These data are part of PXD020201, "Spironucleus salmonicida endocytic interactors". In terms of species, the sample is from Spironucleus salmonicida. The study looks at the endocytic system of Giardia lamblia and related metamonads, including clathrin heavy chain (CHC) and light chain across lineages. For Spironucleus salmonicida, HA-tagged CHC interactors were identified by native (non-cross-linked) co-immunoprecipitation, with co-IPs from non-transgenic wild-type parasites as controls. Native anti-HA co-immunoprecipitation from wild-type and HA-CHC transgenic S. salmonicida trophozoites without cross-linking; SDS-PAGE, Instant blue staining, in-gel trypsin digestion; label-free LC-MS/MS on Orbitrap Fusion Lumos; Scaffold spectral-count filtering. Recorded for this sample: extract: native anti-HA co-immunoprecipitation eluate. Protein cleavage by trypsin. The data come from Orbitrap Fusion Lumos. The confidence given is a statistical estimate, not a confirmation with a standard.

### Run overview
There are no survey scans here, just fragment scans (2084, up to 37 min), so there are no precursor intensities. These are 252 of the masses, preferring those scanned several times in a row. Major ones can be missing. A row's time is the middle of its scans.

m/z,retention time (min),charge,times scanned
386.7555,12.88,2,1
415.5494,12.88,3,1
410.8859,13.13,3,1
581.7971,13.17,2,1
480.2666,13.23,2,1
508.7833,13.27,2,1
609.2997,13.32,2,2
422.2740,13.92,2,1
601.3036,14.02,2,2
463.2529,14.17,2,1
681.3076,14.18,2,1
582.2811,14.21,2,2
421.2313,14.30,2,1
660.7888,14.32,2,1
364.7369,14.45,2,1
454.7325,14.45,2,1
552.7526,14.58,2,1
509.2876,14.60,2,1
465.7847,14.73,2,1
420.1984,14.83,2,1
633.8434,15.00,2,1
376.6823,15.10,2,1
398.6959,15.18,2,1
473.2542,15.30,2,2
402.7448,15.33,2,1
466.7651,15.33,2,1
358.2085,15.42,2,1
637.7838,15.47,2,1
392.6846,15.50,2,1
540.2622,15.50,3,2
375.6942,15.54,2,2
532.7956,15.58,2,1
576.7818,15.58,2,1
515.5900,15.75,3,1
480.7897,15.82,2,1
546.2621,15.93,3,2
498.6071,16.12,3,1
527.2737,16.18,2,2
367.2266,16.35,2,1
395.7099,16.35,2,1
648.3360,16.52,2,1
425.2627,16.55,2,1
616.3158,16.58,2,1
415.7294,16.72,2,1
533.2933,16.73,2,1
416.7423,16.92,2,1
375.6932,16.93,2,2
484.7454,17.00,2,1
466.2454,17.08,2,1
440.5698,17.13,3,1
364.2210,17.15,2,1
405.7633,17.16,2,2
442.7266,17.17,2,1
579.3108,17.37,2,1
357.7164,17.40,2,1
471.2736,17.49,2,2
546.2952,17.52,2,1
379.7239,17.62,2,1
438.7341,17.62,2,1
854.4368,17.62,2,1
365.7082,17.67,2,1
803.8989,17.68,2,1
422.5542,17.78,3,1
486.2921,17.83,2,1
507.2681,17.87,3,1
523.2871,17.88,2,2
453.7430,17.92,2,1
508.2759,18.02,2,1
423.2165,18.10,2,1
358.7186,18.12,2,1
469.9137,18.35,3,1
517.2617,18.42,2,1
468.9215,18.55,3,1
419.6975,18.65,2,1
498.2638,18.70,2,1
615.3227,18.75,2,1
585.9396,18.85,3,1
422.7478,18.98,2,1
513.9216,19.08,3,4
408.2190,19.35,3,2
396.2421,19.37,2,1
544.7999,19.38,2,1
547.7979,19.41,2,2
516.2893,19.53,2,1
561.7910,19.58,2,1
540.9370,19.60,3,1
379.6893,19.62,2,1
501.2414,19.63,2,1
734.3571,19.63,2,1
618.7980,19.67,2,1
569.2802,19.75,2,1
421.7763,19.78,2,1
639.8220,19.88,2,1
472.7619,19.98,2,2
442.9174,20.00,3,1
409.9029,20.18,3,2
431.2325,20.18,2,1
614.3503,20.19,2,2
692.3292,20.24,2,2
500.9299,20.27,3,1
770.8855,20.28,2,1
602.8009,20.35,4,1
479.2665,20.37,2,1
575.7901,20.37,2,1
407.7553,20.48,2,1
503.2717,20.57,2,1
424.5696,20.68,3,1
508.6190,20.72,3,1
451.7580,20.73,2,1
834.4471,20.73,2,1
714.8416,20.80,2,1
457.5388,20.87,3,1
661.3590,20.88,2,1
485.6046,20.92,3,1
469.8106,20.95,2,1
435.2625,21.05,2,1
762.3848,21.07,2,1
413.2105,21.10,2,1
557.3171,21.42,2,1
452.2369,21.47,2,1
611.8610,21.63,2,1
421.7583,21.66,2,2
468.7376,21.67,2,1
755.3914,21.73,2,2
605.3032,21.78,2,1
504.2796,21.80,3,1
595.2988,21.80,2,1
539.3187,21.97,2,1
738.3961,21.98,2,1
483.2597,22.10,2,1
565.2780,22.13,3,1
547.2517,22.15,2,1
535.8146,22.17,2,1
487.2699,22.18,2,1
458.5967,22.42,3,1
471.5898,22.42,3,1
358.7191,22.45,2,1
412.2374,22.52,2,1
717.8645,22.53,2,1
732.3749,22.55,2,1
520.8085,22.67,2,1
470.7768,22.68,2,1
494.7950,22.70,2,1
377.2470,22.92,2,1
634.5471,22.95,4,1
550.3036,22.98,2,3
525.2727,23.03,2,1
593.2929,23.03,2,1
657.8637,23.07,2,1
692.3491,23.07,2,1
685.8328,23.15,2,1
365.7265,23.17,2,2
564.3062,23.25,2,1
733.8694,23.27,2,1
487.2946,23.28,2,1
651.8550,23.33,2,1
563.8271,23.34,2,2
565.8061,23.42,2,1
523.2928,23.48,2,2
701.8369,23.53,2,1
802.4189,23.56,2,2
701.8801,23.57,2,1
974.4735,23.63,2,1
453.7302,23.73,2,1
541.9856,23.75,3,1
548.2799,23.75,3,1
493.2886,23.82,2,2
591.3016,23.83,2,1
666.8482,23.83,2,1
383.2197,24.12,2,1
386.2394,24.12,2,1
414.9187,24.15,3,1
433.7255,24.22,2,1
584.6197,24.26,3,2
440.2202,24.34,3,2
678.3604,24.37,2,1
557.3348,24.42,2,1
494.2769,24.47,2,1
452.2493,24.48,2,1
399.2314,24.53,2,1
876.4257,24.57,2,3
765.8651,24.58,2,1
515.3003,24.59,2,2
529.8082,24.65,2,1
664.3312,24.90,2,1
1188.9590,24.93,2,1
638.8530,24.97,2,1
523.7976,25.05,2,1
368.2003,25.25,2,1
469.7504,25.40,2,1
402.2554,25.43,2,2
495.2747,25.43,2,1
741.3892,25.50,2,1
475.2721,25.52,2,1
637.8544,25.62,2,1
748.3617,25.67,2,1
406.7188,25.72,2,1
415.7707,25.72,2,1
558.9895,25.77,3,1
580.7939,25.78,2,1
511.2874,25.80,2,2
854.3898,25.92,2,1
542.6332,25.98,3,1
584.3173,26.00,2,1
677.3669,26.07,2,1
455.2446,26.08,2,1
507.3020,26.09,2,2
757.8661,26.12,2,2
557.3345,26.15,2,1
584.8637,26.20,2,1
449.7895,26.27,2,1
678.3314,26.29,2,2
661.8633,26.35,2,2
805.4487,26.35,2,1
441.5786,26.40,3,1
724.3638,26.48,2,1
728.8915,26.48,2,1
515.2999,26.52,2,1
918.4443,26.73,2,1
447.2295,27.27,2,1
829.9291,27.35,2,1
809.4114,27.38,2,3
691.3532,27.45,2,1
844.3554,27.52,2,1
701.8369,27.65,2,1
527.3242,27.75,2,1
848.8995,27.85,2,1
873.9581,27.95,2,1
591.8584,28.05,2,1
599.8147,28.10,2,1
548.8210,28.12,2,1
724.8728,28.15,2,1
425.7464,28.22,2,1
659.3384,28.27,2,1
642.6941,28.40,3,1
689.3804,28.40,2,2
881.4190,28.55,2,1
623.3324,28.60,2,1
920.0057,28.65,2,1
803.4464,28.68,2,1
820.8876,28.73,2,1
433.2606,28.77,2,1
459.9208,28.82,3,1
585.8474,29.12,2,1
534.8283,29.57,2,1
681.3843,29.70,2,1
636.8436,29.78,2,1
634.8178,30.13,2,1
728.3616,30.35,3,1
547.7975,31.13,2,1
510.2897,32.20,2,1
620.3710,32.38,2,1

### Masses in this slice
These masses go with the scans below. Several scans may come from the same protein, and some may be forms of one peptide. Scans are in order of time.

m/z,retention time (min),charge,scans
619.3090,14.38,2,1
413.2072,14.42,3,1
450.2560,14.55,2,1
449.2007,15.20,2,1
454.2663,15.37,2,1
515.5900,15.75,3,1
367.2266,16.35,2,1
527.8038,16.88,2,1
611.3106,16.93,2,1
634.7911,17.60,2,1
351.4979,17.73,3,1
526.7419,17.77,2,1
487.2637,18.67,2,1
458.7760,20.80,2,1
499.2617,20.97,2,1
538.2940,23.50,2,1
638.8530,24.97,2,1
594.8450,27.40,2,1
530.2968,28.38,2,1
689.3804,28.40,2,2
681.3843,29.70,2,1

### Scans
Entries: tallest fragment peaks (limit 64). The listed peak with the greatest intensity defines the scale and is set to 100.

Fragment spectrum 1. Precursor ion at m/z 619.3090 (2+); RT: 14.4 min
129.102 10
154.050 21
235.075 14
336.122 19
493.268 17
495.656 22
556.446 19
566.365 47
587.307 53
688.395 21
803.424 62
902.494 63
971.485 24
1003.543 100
Sequences that fit:
1. SM[Oxidation]TVDNADKLK: 90%
Fragment matches:
129.102 10 y1-H2O
154.050 21 unknown
235.075 14 b2
336.122 19 b3
493.268 17 y9-H2O++
495.656 22 unknown
556.446 19 unknown
566.365 47 unknown
587.307 53 precursor-CH4SO++
688.395 21 y6
803.424 62 y7
902.494 63 y8
971.485 24 unknown
1003.543 100 y9

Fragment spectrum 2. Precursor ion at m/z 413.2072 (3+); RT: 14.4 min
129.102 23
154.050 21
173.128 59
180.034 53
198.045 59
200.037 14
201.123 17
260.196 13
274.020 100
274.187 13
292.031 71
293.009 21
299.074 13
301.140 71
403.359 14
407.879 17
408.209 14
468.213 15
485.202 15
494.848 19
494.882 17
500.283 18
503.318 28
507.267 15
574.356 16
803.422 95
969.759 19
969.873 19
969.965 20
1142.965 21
Sequences that fit:
1. SM[Oxidation]TVDNADKLK: 90%
Fragment matches:
129.102 23 y1-H2O
154.050 21 unknown
173.128 59 unknown
180.034 53 unknown
198.045 59 unknown
200.037 14 unknown
201.123 17 unknown
260.196 13 y2
274.020 100 unknown
274.187 13 unknown
292.031 71 unknown
293.009 21 unknown
299.074 13 unknown
301.140 71 unknown
403.359 14 unknown
407.879 17 unknown
408.209 14 unknown
468.213 15 unknown
485.202 15 unknown
494.848 19 unknown
494.882 17 unknown
500.283 18 unknown
503.318 28 y4
507.267 15 unknown
574.356 16 y5
803.422 95 y7
969.759 19 unknown
969.873 19 unknown
969.965 20 unknown
1142.965 21 unknown

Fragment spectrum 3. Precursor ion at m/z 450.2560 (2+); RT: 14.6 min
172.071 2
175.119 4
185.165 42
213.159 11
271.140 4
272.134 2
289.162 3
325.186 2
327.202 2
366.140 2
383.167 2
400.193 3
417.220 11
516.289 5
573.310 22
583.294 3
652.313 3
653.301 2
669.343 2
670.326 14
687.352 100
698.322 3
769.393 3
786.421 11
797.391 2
Sequences that fit:
1. LVNGVQNR: 99%
Fragment matches:
172.071 2 int NG
175.119 4 y1
185.165 42 a2
213.159 11 b2
271.140 4 int VNG
272.134 2 y2-NH3
289.162 3 y2
325.186 2 unknown
327.202 2 b3
366.140 2 unknown
383.167 2 unknown
400.193 3 y3-NH3
417.220 11 y3
516.289 5 y4
573.310 22 y5
583.294 3 unknown
652.313 3 unknown
653.301 2 unknown
669.343 2 unknown
670.326 14 y6-NH3
687.352 100 y6
698.322 3 unknown
769.393 3 y7-NH3
786.421 11 y7
797.391 2 unknown

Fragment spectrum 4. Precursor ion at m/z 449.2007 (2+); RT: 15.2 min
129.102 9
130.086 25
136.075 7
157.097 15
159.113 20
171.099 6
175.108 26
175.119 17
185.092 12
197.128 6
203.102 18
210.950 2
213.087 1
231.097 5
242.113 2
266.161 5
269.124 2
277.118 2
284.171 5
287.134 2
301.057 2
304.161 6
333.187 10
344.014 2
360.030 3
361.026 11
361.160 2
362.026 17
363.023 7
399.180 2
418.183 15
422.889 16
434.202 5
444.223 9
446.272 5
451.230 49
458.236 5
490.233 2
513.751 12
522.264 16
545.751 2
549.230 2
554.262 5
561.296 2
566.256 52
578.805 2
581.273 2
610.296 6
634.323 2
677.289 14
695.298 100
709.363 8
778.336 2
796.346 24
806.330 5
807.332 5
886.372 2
Sequences that fit:
1. TTEDFER: 99%
Fragment matches:
129.102 9 unknown
130.086 25 unknown
136.075 7 unknown
157.097 15 unknown
159.113 20 unknown
171.099 6 unknown
175.108 26 a2
175.119 17 y1
185.092 12 b2-H2O
197.128 6 unknown
203.102 18 b2
210.950 2 unknown
213.087 1 int TE-H2O
231.097 5 int TE
242.113 2 unknown
266.161 5 unknown
269.124 2 unknown
277.118 2 int FE
284.171 5 unknown
287.134 2 y2-NH3
301.057 2 unknown
304.161 6 y2
333.187 10 unknown
344.014 2 unknown
360.030 3 unknown
361.026 11 unknown
361.160 2 unknown
362.026 17 unknown
363.023 7 unknown
399.180 2 unknown
418.183 15 unknown
422.889 16 unknown
434.202 5 y3-NH3
444.223 9 unknown
446.272 5 unknown
451.230 49 y3
458.236 5 unknown
490.233 2 unknown
513.751 12 unknown
522.264 16 unknown
545.751 2 unknown
549.230 2 y4-NH3
554.262 5 unknown
561.296 2 unknown
566.256 52 y4
578.805 2 unknown
581.273 2 unknown
610.296 6 unknown
634.323 2 unknown
677.289 14 y5-H2O
695.298 100 y5
709.363 8 unknown
778.336 2 y6-H2O
796.346 24 y6
806.330 5 unknown
807.332 5 unknown
886.372 2 unknown

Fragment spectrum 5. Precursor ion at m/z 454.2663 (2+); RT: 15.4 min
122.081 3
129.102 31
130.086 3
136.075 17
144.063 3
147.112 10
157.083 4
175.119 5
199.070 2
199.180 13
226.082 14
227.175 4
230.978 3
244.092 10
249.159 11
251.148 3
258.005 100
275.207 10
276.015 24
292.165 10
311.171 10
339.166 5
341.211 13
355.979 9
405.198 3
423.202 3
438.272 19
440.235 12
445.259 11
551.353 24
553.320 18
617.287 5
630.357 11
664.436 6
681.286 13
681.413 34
Sequences that fit:
1. ENIIYKK: 95%
Fragment matches:
122.081 3 unknown
129.102 31 y1-H2O
130.086 3 y1-NH3
136.075 17 immonium Y
144.063 3 unknown
147.112 10 y1
157.083 4 unknown
175.119 5 unknown
199.070 2 unknown
199.180 13 unknown
226.082 14 b2-H2O
227.175 4 unknown
230.978 3 unknown
244.092 10 b2
249.159 11 unknown
251.148 3 unknown
258.005 100 unknown
275.207 10 y2
276.015 24 unknown
292.165 10 unknown
311.171 10 unknown
339.166 5 b3-H2O
341.211 13 unknown
355.979 9 unknown
405.198 3 unknown
423.202 3 unknown
438.272 19 y3
440.235 12 unknown
445.259 11 precursor-H2O++
551.353 24 y4
553.320 18 unknown
617.287 5 unknown
630.357 11 unknown
664.436 6 y5
681.286 13 unknown
681.413 34 unknown

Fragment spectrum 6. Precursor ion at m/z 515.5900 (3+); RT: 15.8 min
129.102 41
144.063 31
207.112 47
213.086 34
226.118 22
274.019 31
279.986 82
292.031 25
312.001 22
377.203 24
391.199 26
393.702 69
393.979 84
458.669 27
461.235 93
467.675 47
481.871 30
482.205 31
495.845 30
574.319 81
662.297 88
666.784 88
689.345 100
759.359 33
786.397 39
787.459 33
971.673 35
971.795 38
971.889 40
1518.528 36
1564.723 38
Sequences that fit:
1. NKLSSNDPDLANEK: 90%
Fragment matches:
129.102 41 y1-H2O
144.063 31 unknown
207.112 47 unknown
213.086 34 unknown
226.118 22 b2-NH3
274.019 31 unknown
279.986 82 unknown
292.031 25 unknown
312.001 22 unknown
377.203 24 unknown
391.199 26 unknown
393.702 69 y7++
393.979 84 unknown
458.669 27 unknown
461.235 93 y4
467.675 47 unknown
481.871 30 unknown
482.205 31 unknown
495.845 30 unknown
574.319 81 y5
662.297 88 unknown
666.784 88 unknown
689.345 100 y6
759.359 33 b7
786.397 39 y7
787.459 33 unknown
971.673 35 unknown
971.795 38 unknown
971.889 40 unknown
1518.528 36 unknown
1564.723 38 unknown

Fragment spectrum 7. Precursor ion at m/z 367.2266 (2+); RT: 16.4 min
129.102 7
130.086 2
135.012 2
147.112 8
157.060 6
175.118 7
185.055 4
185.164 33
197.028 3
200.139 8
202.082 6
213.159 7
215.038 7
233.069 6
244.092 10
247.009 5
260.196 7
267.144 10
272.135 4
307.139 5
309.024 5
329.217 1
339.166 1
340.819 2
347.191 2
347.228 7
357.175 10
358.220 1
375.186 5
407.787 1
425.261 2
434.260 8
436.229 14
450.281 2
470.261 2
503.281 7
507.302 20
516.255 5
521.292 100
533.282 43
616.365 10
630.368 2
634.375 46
Sequences that fit:
1. VLSSSIK: 50%
2. VISSSLK: 50%
Fragment matches, assuming the first:
129.102 7 y1-H2O
130.086 2 y1-NH3
135.012 2 unknown
147.112 8 y1
157.060 6 unknown
175.118 7 unknown
185.055 4 unknown
185.164 33 a2
197.028 3 unknown
200.139 8 unknown
202.082 6 unknown
213.159 7 b2
215.038 7 unknown
233.069 6 unknown
244.092 10 unknown
247.009 5 unknown
260.196 7 y2
267.144 10 unknown
272.135 4 unknown
307.139 5 unknown
309.024 5 unknown
329.217 1 y3-H2O
339.166 1 unknown
340.819 2 unknown
347.191 2 unknown
347.228 7 y3
357.175 10 unknown
358.220 1 precursor-H2O++
375.186 5 int LSSS
407.787 1 unknown
425.261 2 unknown
434.260 8 y4
436.229 14 unknown
450.281 2 unknown
470.261 2 unknown
503.281 7 y5-H2O
507.302 20 unknown
516.255 5 unknown
521.292 100 y5
533.282 43 unknown
616.365 10 y6-H2O
630.368 2 unknown
634.375 46 y6

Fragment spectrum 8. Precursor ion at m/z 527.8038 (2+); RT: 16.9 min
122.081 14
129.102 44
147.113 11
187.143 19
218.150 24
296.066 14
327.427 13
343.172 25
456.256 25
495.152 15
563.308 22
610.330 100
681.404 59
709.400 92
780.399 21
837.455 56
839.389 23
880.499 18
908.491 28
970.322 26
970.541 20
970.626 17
Sequences that fit:
1. RADLPGVQAK: 99%
Fragment matches:
122.081 14 unknown
129.102 44 y1-H2O
147.113 11 y1
187.143 19 unknown
218.150 24 y2
296.066 14 unknown
327.427 13 unknown
343.172 25 b3
456.256 25 b4
495.152 15 unknown
563.308 22 unknown
610.330 100 b6
681.404 59 a7
709.400 92 b7
780.399 21 unknown
837.455 56 b8
839.389 23 unknown
880.499 18 a9
908.491 28 b9
970.322 26 unknown
970.541 20 unknown
970.626 17 unknown

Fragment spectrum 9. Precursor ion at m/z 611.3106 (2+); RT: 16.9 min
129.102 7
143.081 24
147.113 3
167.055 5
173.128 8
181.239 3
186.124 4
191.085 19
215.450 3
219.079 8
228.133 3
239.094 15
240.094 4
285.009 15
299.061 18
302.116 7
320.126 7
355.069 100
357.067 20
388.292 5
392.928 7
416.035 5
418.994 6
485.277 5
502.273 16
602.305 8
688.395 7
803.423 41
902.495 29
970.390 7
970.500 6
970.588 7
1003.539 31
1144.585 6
Relative to scan 1, this peptide measures about 16.00 Da lighter. Recurring here: that scan's y6, y7, y8 and y9. Moved by the same mass: scan 1's b2 to 219.08, b3 to 320.13.
Sequences that fit:
1. SMTVDNADKLK: 99%
Fragment matches:
129.102 7 y1-H2O
143.081 24 unknown
147.113 3 y1
167.055 5 unknown
173.128 8 unknown
181.239 3 unknown
186.124 4 unknown
191.085 19 a2
215.450 3 unknown
219.079 8 b2
228.133 3 unknown
239.094 15 unknown
240.094 4 unknown
285.009 15 unknown
299.061 18 unknown
302.116 7 b3-H2O
320.126 7 b3
355.069 100 unknown
357.067 20 unknown
388.292 5 y3
392.928 7 unknown
416.035 5 unknown
418.994 6 unknown
485.277 5 unknown
502.273 16 y9++
602.305 8 precursor-H2O++
688.395 7 y6
803.423 41 y7
902.495 29 y8
970.390 7 unknown
970.500 6 unknown
970.588 7 unknown
1003.539 31 y9
1144.585 6 unknown

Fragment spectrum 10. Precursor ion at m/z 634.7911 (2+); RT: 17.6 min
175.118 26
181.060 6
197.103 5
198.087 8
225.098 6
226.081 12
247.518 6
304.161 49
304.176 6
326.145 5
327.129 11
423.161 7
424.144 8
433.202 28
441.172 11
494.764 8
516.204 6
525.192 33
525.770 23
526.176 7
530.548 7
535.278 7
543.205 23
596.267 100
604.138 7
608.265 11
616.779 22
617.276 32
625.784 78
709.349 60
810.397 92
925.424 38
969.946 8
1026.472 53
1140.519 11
Sequences that fit:
1. QNTDTLYEER: 99%
Fragment matches:
175.118 26 y1
181.060 6 unknown
197.103 5 unknown
198.087 8 unknown
225.098 6 b2-H2O
226.081 12 b2-NH3
247.518 6 unknown
304.161 49 y2
304.176 6 unknown
326.145 5 b3-H2O
327.129 11 b3-NH3
423.161 7 unknown
424.144 8 unknown
433.202 28 y3
441.172 11 b4-H2O
494.764 8 unknown
516.204 6 unknown
525.192 33 unknown
525.770 23 unknown
526.176 7 unknown
530.548 7 unknown
535.278 7 unknown
543.205 23 b5-NH3
596.267 100 y4
604.138 7 unknown
608.265 11 unknown
616.779 22 unknown
617.276 32 unknown
625.784 78 precursor-H2O++
709.349 60 y5
810.397 92 y6
925.424 38 y7
969.946 8 unknown
1026.472 53 y8
1140.519 11 y9

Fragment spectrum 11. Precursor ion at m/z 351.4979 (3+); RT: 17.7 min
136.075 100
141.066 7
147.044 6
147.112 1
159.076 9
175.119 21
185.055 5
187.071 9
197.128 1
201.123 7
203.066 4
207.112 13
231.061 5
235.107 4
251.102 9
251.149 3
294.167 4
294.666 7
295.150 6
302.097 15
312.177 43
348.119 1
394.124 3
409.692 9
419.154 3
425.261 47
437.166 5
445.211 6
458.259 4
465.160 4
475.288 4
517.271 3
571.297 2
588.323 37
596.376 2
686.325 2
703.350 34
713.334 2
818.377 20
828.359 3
Sequences that fit:
1. YADDYLHR: 99%
Fragment matches:
136.075 100 immonium Y
141.066 7 unknown
147.044 6 unknown
147.112 1 unknown
159.076 9 int AD-CO
175.119 21 y1
185.055 5 unknown
187.071 9 int AD
197.128 1 unknown
201.123 7 unknown
203.066 4 int DD-CO
207.112 13 a2
231.061 5 int DD
235.107 4 b2
251.102 9 unknown
251.149 3 int LH
294.167 4 y2-H2O
294.666 7 y4++
295.150 6 y2-NH3
302.097 15 int ADD
312.177 43 y2
348.119 1 unknown
394.124 3 int DDY
409.692 9 y6++
419.154 3 unknown
425.261 47 y3
437.166 5 a4
445.211 6 y7++
458.259 4 unknown
465.160 4 b4
475.288 4 unknown
517.271 3 unknown
571.297 2 y4-NH3
588.323 37 y4
596.376 2 unknown
686.325 2 y5-NH3
703.350 34 y5
713.334 2 unknown
818.377 20 y6
828.359 3 unknown

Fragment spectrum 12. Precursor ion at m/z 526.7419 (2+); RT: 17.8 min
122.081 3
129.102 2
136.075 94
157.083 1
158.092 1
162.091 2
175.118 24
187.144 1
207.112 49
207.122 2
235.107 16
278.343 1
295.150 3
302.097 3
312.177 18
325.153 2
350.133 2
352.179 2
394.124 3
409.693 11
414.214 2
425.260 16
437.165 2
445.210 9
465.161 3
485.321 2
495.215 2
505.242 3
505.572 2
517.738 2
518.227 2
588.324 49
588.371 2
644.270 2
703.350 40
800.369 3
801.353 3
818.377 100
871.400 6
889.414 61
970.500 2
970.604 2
Same neutral mass as scan 11, in a different charge state and at about the same time. Shared peaks include scan 11's y1, y2, y3, y4, y5, y6, y6++ and y7++.
Sequences that fit:
1. YADDYLHR: 99%
Fragment matches:
122.081 3 unknown
129.102 2 unknown
136.075 94 immonium Y
157.083 1 unknown
158.092 1 y1-NH3
162.091 2 unknown
175.118 24 y1
187.144 1 unknown
207.112 49 a2
207.122 2 unknown
235.107 16 b2
278.343 1 unknown
295.150 3 y2-NH3
302.097 3 int ADD
312.177 18 y2
325.153 2 unknown
350.133 2 b3
352.179 2 y5++
394.124 3 int DDY
409.693 11 y6++
414.214 2 int YLH
425.260 16 y3
437.165 2 a4
445.210 9 y7++
465.161 3 b4
485.321 2 unknown
495.215 2 unknown
505.242 3 unknown
505.572 2 unknown
517.738 2 precursor-H2O++
518.227 2 precursor-NH3++
588.324 49 y4
588.371 2 unknown
644.270 2 unknown
703.350 40 y5
800.369 3 y6-H2O
801.353 3 y6-NH3
818.377 100 y6
871.400 6 y7-H2O
889.414 61 y7
970.500 2 unknown
970.604 2 unknown

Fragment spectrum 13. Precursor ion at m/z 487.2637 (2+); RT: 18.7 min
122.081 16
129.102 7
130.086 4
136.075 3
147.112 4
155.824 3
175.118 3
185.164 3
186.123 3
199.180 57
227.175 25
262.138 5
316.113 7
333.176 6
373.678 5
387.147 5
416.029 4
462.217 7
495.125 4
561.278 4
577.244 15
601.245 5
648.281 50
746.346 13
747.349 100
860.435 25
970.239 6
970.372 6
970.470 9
Sequences that fit:
1. ILVADEADK: 99%
Fragment matches:
122.081 16 unknown
129.102 7 y1-H2O
130.086 4 y1-NH3
136.075 3 unknown
147.112 4 y1
155.824 3 unknown
175.118 3 unknown
185.164 3 unknown
186.123 3 unknown
199.180 57 a2
227.175 25 b2
262.138 5 y2
316.113 7 int ADE
333.176 6 y3
373.678 5 unknown
387.147 5 int ADEA
416.029 4 unknown
462.217 7 y4
495.125 4 unknown
561.278 4 unknown
577.244 15 y5
601.245 5 unknown
648.281 50 y6
746.346 13 unknown
747.349 100 y7
860.435 25 y8
970.239 6 unknown
970.372 6 unknown
970.470 9 unknown

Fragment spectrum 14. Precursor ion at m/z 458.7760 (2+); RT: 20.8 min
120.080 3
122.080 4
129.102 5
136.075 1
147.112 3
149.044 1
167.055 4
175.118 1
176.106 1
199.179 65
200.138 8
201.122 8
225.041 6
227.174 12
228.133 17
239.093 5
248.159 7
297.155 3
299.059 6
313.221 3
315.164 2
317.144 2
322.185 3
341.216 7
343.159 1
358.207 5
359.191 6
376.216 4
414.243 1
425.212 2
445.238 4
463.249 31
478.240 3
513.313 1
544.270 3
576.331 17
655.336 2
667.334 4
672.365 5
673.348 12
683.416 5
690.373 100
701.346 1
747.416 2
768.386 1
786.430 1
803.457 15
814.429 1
Sequences that fit:
1. LINLSQTK: 99%
Fragment matches:
120.080 3 unknown
122.080 4 unknown
129.102 5 y1-H2O
136.075 1 unknown
147.112 3 y1
149.044 1 unknown
167.055 4 unknown
175.118 1 unknown
176.106 1 unknown
199.179 65 a2
200.138 8 int IN-CO
201.122 8 int LS
225.041 6 unknown
227.174 12 b2
228.133 17 int IN
239.093 5 unknown
248.159 7 y2
297.155 3 int NLS-H2O
299.059 6 unknown
313.221 3 a3
315.164 2 int NLS
317.144 2 int SQT
322.185 3 unknown
341.216 7 b3
343.159 1 unknown
358.207 5 y3-H2O
359.191 6 y3-NH3
376.216 4 y3
414.243 1 unknown
425.212 2 unknown
445.238 4 y4-H2O
463.249 31 y4
478.240 3 unknown
513.313 1 unknown
544.270 3 unknown
576.331 17 y5
655.336 2 unknown
667.334 4 unknown
672.365 5 y6-H2O
673.348 12 y6-NH3
683.416 5 unknown
690.373 100 y6
701.346 1 unknown
747.416 2 unknown
768.386 1 unknown
786.430 1 y7-NH3
803.457 15 y7
814.429 1 unknown

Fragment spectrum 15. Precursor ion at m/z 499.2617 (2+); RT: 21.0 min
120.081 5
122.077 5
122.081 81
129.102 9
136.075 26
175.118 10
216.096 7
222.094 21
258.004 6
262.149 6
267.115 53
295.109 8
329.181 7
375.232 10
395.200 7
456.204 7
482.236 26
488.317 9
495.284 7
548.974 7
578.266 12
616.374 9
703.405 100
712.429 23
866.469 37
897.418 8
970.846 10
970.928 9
Sequences that fit:
1. MYSQIISR: 99%
Fragment matches:
120.081 5 unknown
122.077 5 unknown
122.081 81 unknown
129.102 9 unknown
136.075 26 immonium Y
175.118 10 y1
216.096 7 int SQ
222.094 21 unknown
258.004 6 unknown
262.149 6 y2
267.115 53 a2
295.109 8 b2
329.181 7 int SQI
375.232 10 y3
395.200 7 unknown
456.204 7 unknown
482.236 26 unknown
488.317 9 y4
495.284 7 unknown
548.974 7 unknown
578.266 12 unknown
616.374 9 y5
703.405 100 y6
712.429 23 unknown
866.469 37 y7
897.418 8 unknown
970.846 10 unknown
970.928 9 unknown

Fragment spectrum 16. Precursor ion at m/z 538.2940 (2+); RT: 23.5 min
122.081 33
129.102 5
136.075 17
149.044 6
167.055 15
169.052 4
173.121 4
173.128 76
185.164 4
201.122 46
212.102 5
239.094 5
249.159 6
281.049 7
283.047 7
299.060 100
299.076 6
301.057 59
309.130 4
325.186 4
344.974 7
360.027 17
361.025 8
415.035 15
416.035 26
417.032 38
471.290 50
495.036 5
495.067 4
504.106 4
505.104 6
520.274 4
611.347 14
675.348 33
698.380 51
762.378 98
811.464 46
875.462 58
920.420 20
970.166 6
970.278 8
Sequences that fit:
1. SLLSGM[Oxidation]PNLK: 90%
Fragment matches:
122.081 33 unknown
129.102 5 y1-H2O
136.075 17 unknown
149.044 6 unknown
167.055 15 unknown
169.052 4 unknown
173.121 4 unknown
173.128 76 a2
185.164 4 unknown
201.122 46 b2
212.102 5 unknown
239.094 5 unknown
249.159 6 unknown
281.049 7 unknown
283.047 7 unknown
299.060 100 unknown
299.076 6 unknown
301.057 59 unknown
309.130 4 unknown
325.186 4 int PNL
344.974 7 unknown
360.027 17 unknown
361.025 8 unknown
415.035 15 unknown
416.035 26 unknown
417.032 38 unknown
471.290 50 y4
495.036 5 unknown
495.067 4 unknown
504.106 4 unknown
505.104 6 unknown
520.274 4 unknown
611.347 14 y6-CH4SO
675.348 33 y6
698.380 51 y7-CH4SO
762.378 98 y7
811.464 46 y8-CH4SO
875.462 58 y8
920.420 20 unknown
970.166 6 unknown
970.278 8 unknown

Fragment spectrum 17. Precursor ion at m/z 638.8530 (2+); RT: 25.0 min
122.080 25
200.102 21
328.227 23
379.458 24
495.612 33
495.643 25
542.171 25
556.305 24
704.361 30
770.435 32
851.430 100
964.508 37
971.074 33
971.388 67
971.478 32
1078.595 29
Sequences that fit:
1. QAIIFVNSTQR: 90%
Fragment matches:
122.080 25 unknown
200.102 21 b2
328.227 23 unknown
379.458 24 unknown
495.612 33 unknown
495.643 25 unknown
542.171 25 unknown
556.305 24 b5-NH3
704.361 30 y6
770.435 32 unknown
851.430 100 y7
964.508 37 y8
971.074 33 unknown
971.388 67 unknown
971.478 32 unknown
1078.595 29 unknown

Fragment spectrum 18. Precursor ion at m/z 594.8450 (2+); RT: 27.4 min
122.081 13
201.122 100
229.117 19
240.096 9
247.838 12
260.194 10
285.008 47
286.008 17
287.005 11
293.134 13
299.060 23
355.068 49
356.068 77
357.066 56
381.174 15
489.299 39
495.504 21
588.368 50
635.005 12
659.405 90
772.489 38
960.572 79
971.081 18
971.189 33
Sequences that fit:
1. DISTLAVTQLK: 99%
Fragment matches:
122.081 13 unknown
201.122 100 a2
229.117 19 b2
240.096 9 unknown
247.838 12 unknown
260.194 10 y2
285.008 47 unknown
286.008 17 unknown
287.005 11 unknown
293.134 13 unknown
299.060 23 unknown
355.068 49 unknown
356.068 77 unknown
357.066 56 unknown
381.174 15 unknown
489.299 39 y4
495.504 21 unknown
588.368 50 y5
635.005 12 unknown
659.405 90 y6
772.489 38 y7
960.572 79 y9
971.081 18 unknown
971.189 33 unknown

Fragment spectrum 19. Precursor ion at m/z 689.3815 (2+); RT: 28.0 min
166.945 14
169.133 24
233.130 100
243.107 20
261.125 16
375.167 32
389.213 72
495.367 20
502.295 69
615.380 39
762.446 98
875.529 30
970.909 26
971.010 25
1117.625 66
Sequences that fit:
1. M[Oxidation]INQIFIINQK: 99%
Fragment matches:
166.945 14 unknown
169.133 24 unknown
233.130 100 a2
243.107 20 int NQ
261.125 16 b2
375.167 32 b3
389.213 72 y3
495.367 20 unknown
502.295 69 y4
615.380 39 y5
762.446 98 y6
875.529 30 y7
970.909 26 unknown
971.010 25 unknown
1117.625 66 y9

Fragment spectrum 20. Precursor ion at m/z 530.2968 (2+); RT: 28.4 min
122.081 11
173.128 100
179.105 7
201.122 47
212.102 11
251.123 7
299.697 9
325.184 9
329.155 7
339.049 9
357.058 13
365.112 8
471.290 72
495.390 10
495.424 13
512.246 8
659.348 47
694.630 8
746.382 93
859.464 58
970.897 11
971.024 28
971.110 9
Against scan 16, the neutral mass is about 15.99 Da lighter. Recurring here: scan 16's b2 and y4. Moved by the same mass: scan 16's y6 to 659.35, y7 to 746.38, y8 to 859.46.
Sequences that fit:
1. SLLSGMPNLK: 90%
Fragment matches:
122.081 11 unknown
173.128 100 a2
179.105 7 unknown
201.122 47 b2
212.102 11 int PN
251.123 7 unknown
299.697 9 unknown
325.184 9 int PNL
329.155 7 unknown
339.049 9 unknown
357.058 13 unknown
365.112 8 unknown
471.290 72 y4
495.390 10 unknown
495.424 13 unknown
512.246 8 unknown
659.348 47 y6
694.630 8 unknown
746.382 93 y7
859.464 58 y8
970.897 11 unknown
971.024 28 unknown
971.110 9 unknown

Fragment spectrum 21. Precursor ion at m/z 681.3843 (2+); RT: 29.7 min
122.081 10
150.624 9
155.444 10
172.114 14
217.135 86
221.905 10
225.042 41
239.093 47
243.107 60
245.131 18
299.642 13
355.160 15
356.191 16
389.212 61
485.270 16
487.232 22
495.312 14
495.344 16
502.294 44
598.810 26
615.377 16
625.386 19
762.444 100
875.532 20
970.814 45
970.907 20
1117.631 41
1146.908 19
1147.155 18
Compared with scan 19, the neutral mass is about 15.99 Da lighter. The peaks in common include that scan's y3, y4, y5, y6, y7 and y9. Shifted by that mass: that scan's b2 to 245.13.
Sequences that fit:
1. MINQIFIINQK: 99%
Fragment matches:
122.081 10 unknown
150.624 9 unknown
155.444 10 unknown
172.114 14 unknown
217.135 86 a2
221.905 10 unknown
225.042 41 unknown
239.093 47 unknown
243.107 60 int NQ
245.131 18 b2
299.642 13 unknown
355.160 15 unknown
356.191 16 int INQ
389.212 61 y3
485.270 16 y4-NH3
487.232 22 b4
495.312 14 unknown
495.344 16 unknown
502.294 44 y4
598.810 26 unknown
615.377 16 y5
625.386 19 unknown
762.444 100 y6
875.532 20 y7
970.814 45 unknown
970.907 20 unknown
1117.631 41 y9
1146.908 19 unknown
1147.155 18 unknown

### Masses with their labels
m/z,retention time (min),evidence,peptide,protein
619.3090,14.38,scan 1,SM[Oxidation]TVDNADKLK,Uncharacterized protein (V6LGA9)
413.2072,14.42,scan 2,SM[Oxidation]TVDNADKLK,Uncharacterized protein (V6LGA9)
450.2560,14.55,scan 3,LVNGVQNR,ATP-dependent RNA helicase DHH1 (A0A9P8LU46)
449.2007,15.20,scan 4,TTEDFER,Uncharacterized protein (V6LGA9)
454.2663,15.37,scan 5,ENIIYKK,Adaptin (V6LR53)
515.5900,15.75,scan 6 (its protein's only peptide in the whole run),NKLSSNDPDLANEK,ABC transporter family protein (V6LNH0) (rests on one peptide)
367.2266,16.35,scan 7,VLSSSIK (I or L uncertain),Adaptin (V6LR53)
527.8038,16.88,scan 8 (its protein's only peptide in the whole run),RADLPGVQAK,"Long-flagella protein, kinase, CMGC RCK (A0A9P8LXA9) (rests on one peptide)"
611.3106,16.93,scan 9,SMTVDNADKLK,Uncharacterized protein (V6LGA9)
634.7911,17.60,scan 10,QNTDTLYEER,Uncharacterized protein (V6LGA9)
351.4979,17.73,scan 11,YADDYLHR,ATP-dependent RNA helicase DHH1 (A0A9P8LU46)
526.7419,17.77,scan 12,YADDYLHR,ATP-dependent RNA helicase DHH1 (A0A9P8LU46)
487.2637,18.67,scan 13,ILVADEADK,ATP-dependent RNA helicase DHH1 (A0A9P8LU46)
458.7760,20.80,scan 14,LINLSQTK,ATP-dependent RNA helicase DHH1 (A0A9P8LU46)
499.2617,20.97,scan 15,MYSQIISR,Uncharacterized protein (V6LGA9)
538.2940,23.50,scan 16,SLLSGM[Oxidation]PNLK,Adaptin (V6LR53)
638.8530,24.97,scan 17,QAIIFVNSTQR,ATP-dependent RNA helicase DHH1 (A0A9P8LU46)
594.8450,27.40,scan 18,DISTLAVTQLK,Uncharacterized protein (V6LGA9)
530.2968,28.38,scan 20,SLLSGMPNLK,Adaptin (V6LR53)
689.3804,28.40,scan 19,M[Oxidation]INQIFIINQK,Adaptin (V6LR53)
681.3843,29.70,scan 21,MINQIFIINQK,Adaptin (V6LR53)

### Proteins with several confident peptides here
- Scans 1, 2, 4, 9, 10, 15 and 18: 5 peptides of Uncharacterized protein (SS50377_16637, V6LGA9). These scans cover residues 1-8, 157-167, 221-230, 233-239 and 338-348 of its 431 residues.
- Scans 3, 11, 12, 13, 14 and 17: 5 peptides of ATP-dependent RNA helicase DHH1 (SS50377_24369, A0A9P8LU46). These scans cover residues 123-130, 170-186, 275-285 and 354-361 of its 422 residues.
- Scans 5, 7, 16, 19, 20 and 21: 4 peptides of Adaptin (SS50377_13753, V6LR53). These scans cover residues 1-11, 175-181, 202-208 and 215-224 of its 443 residues.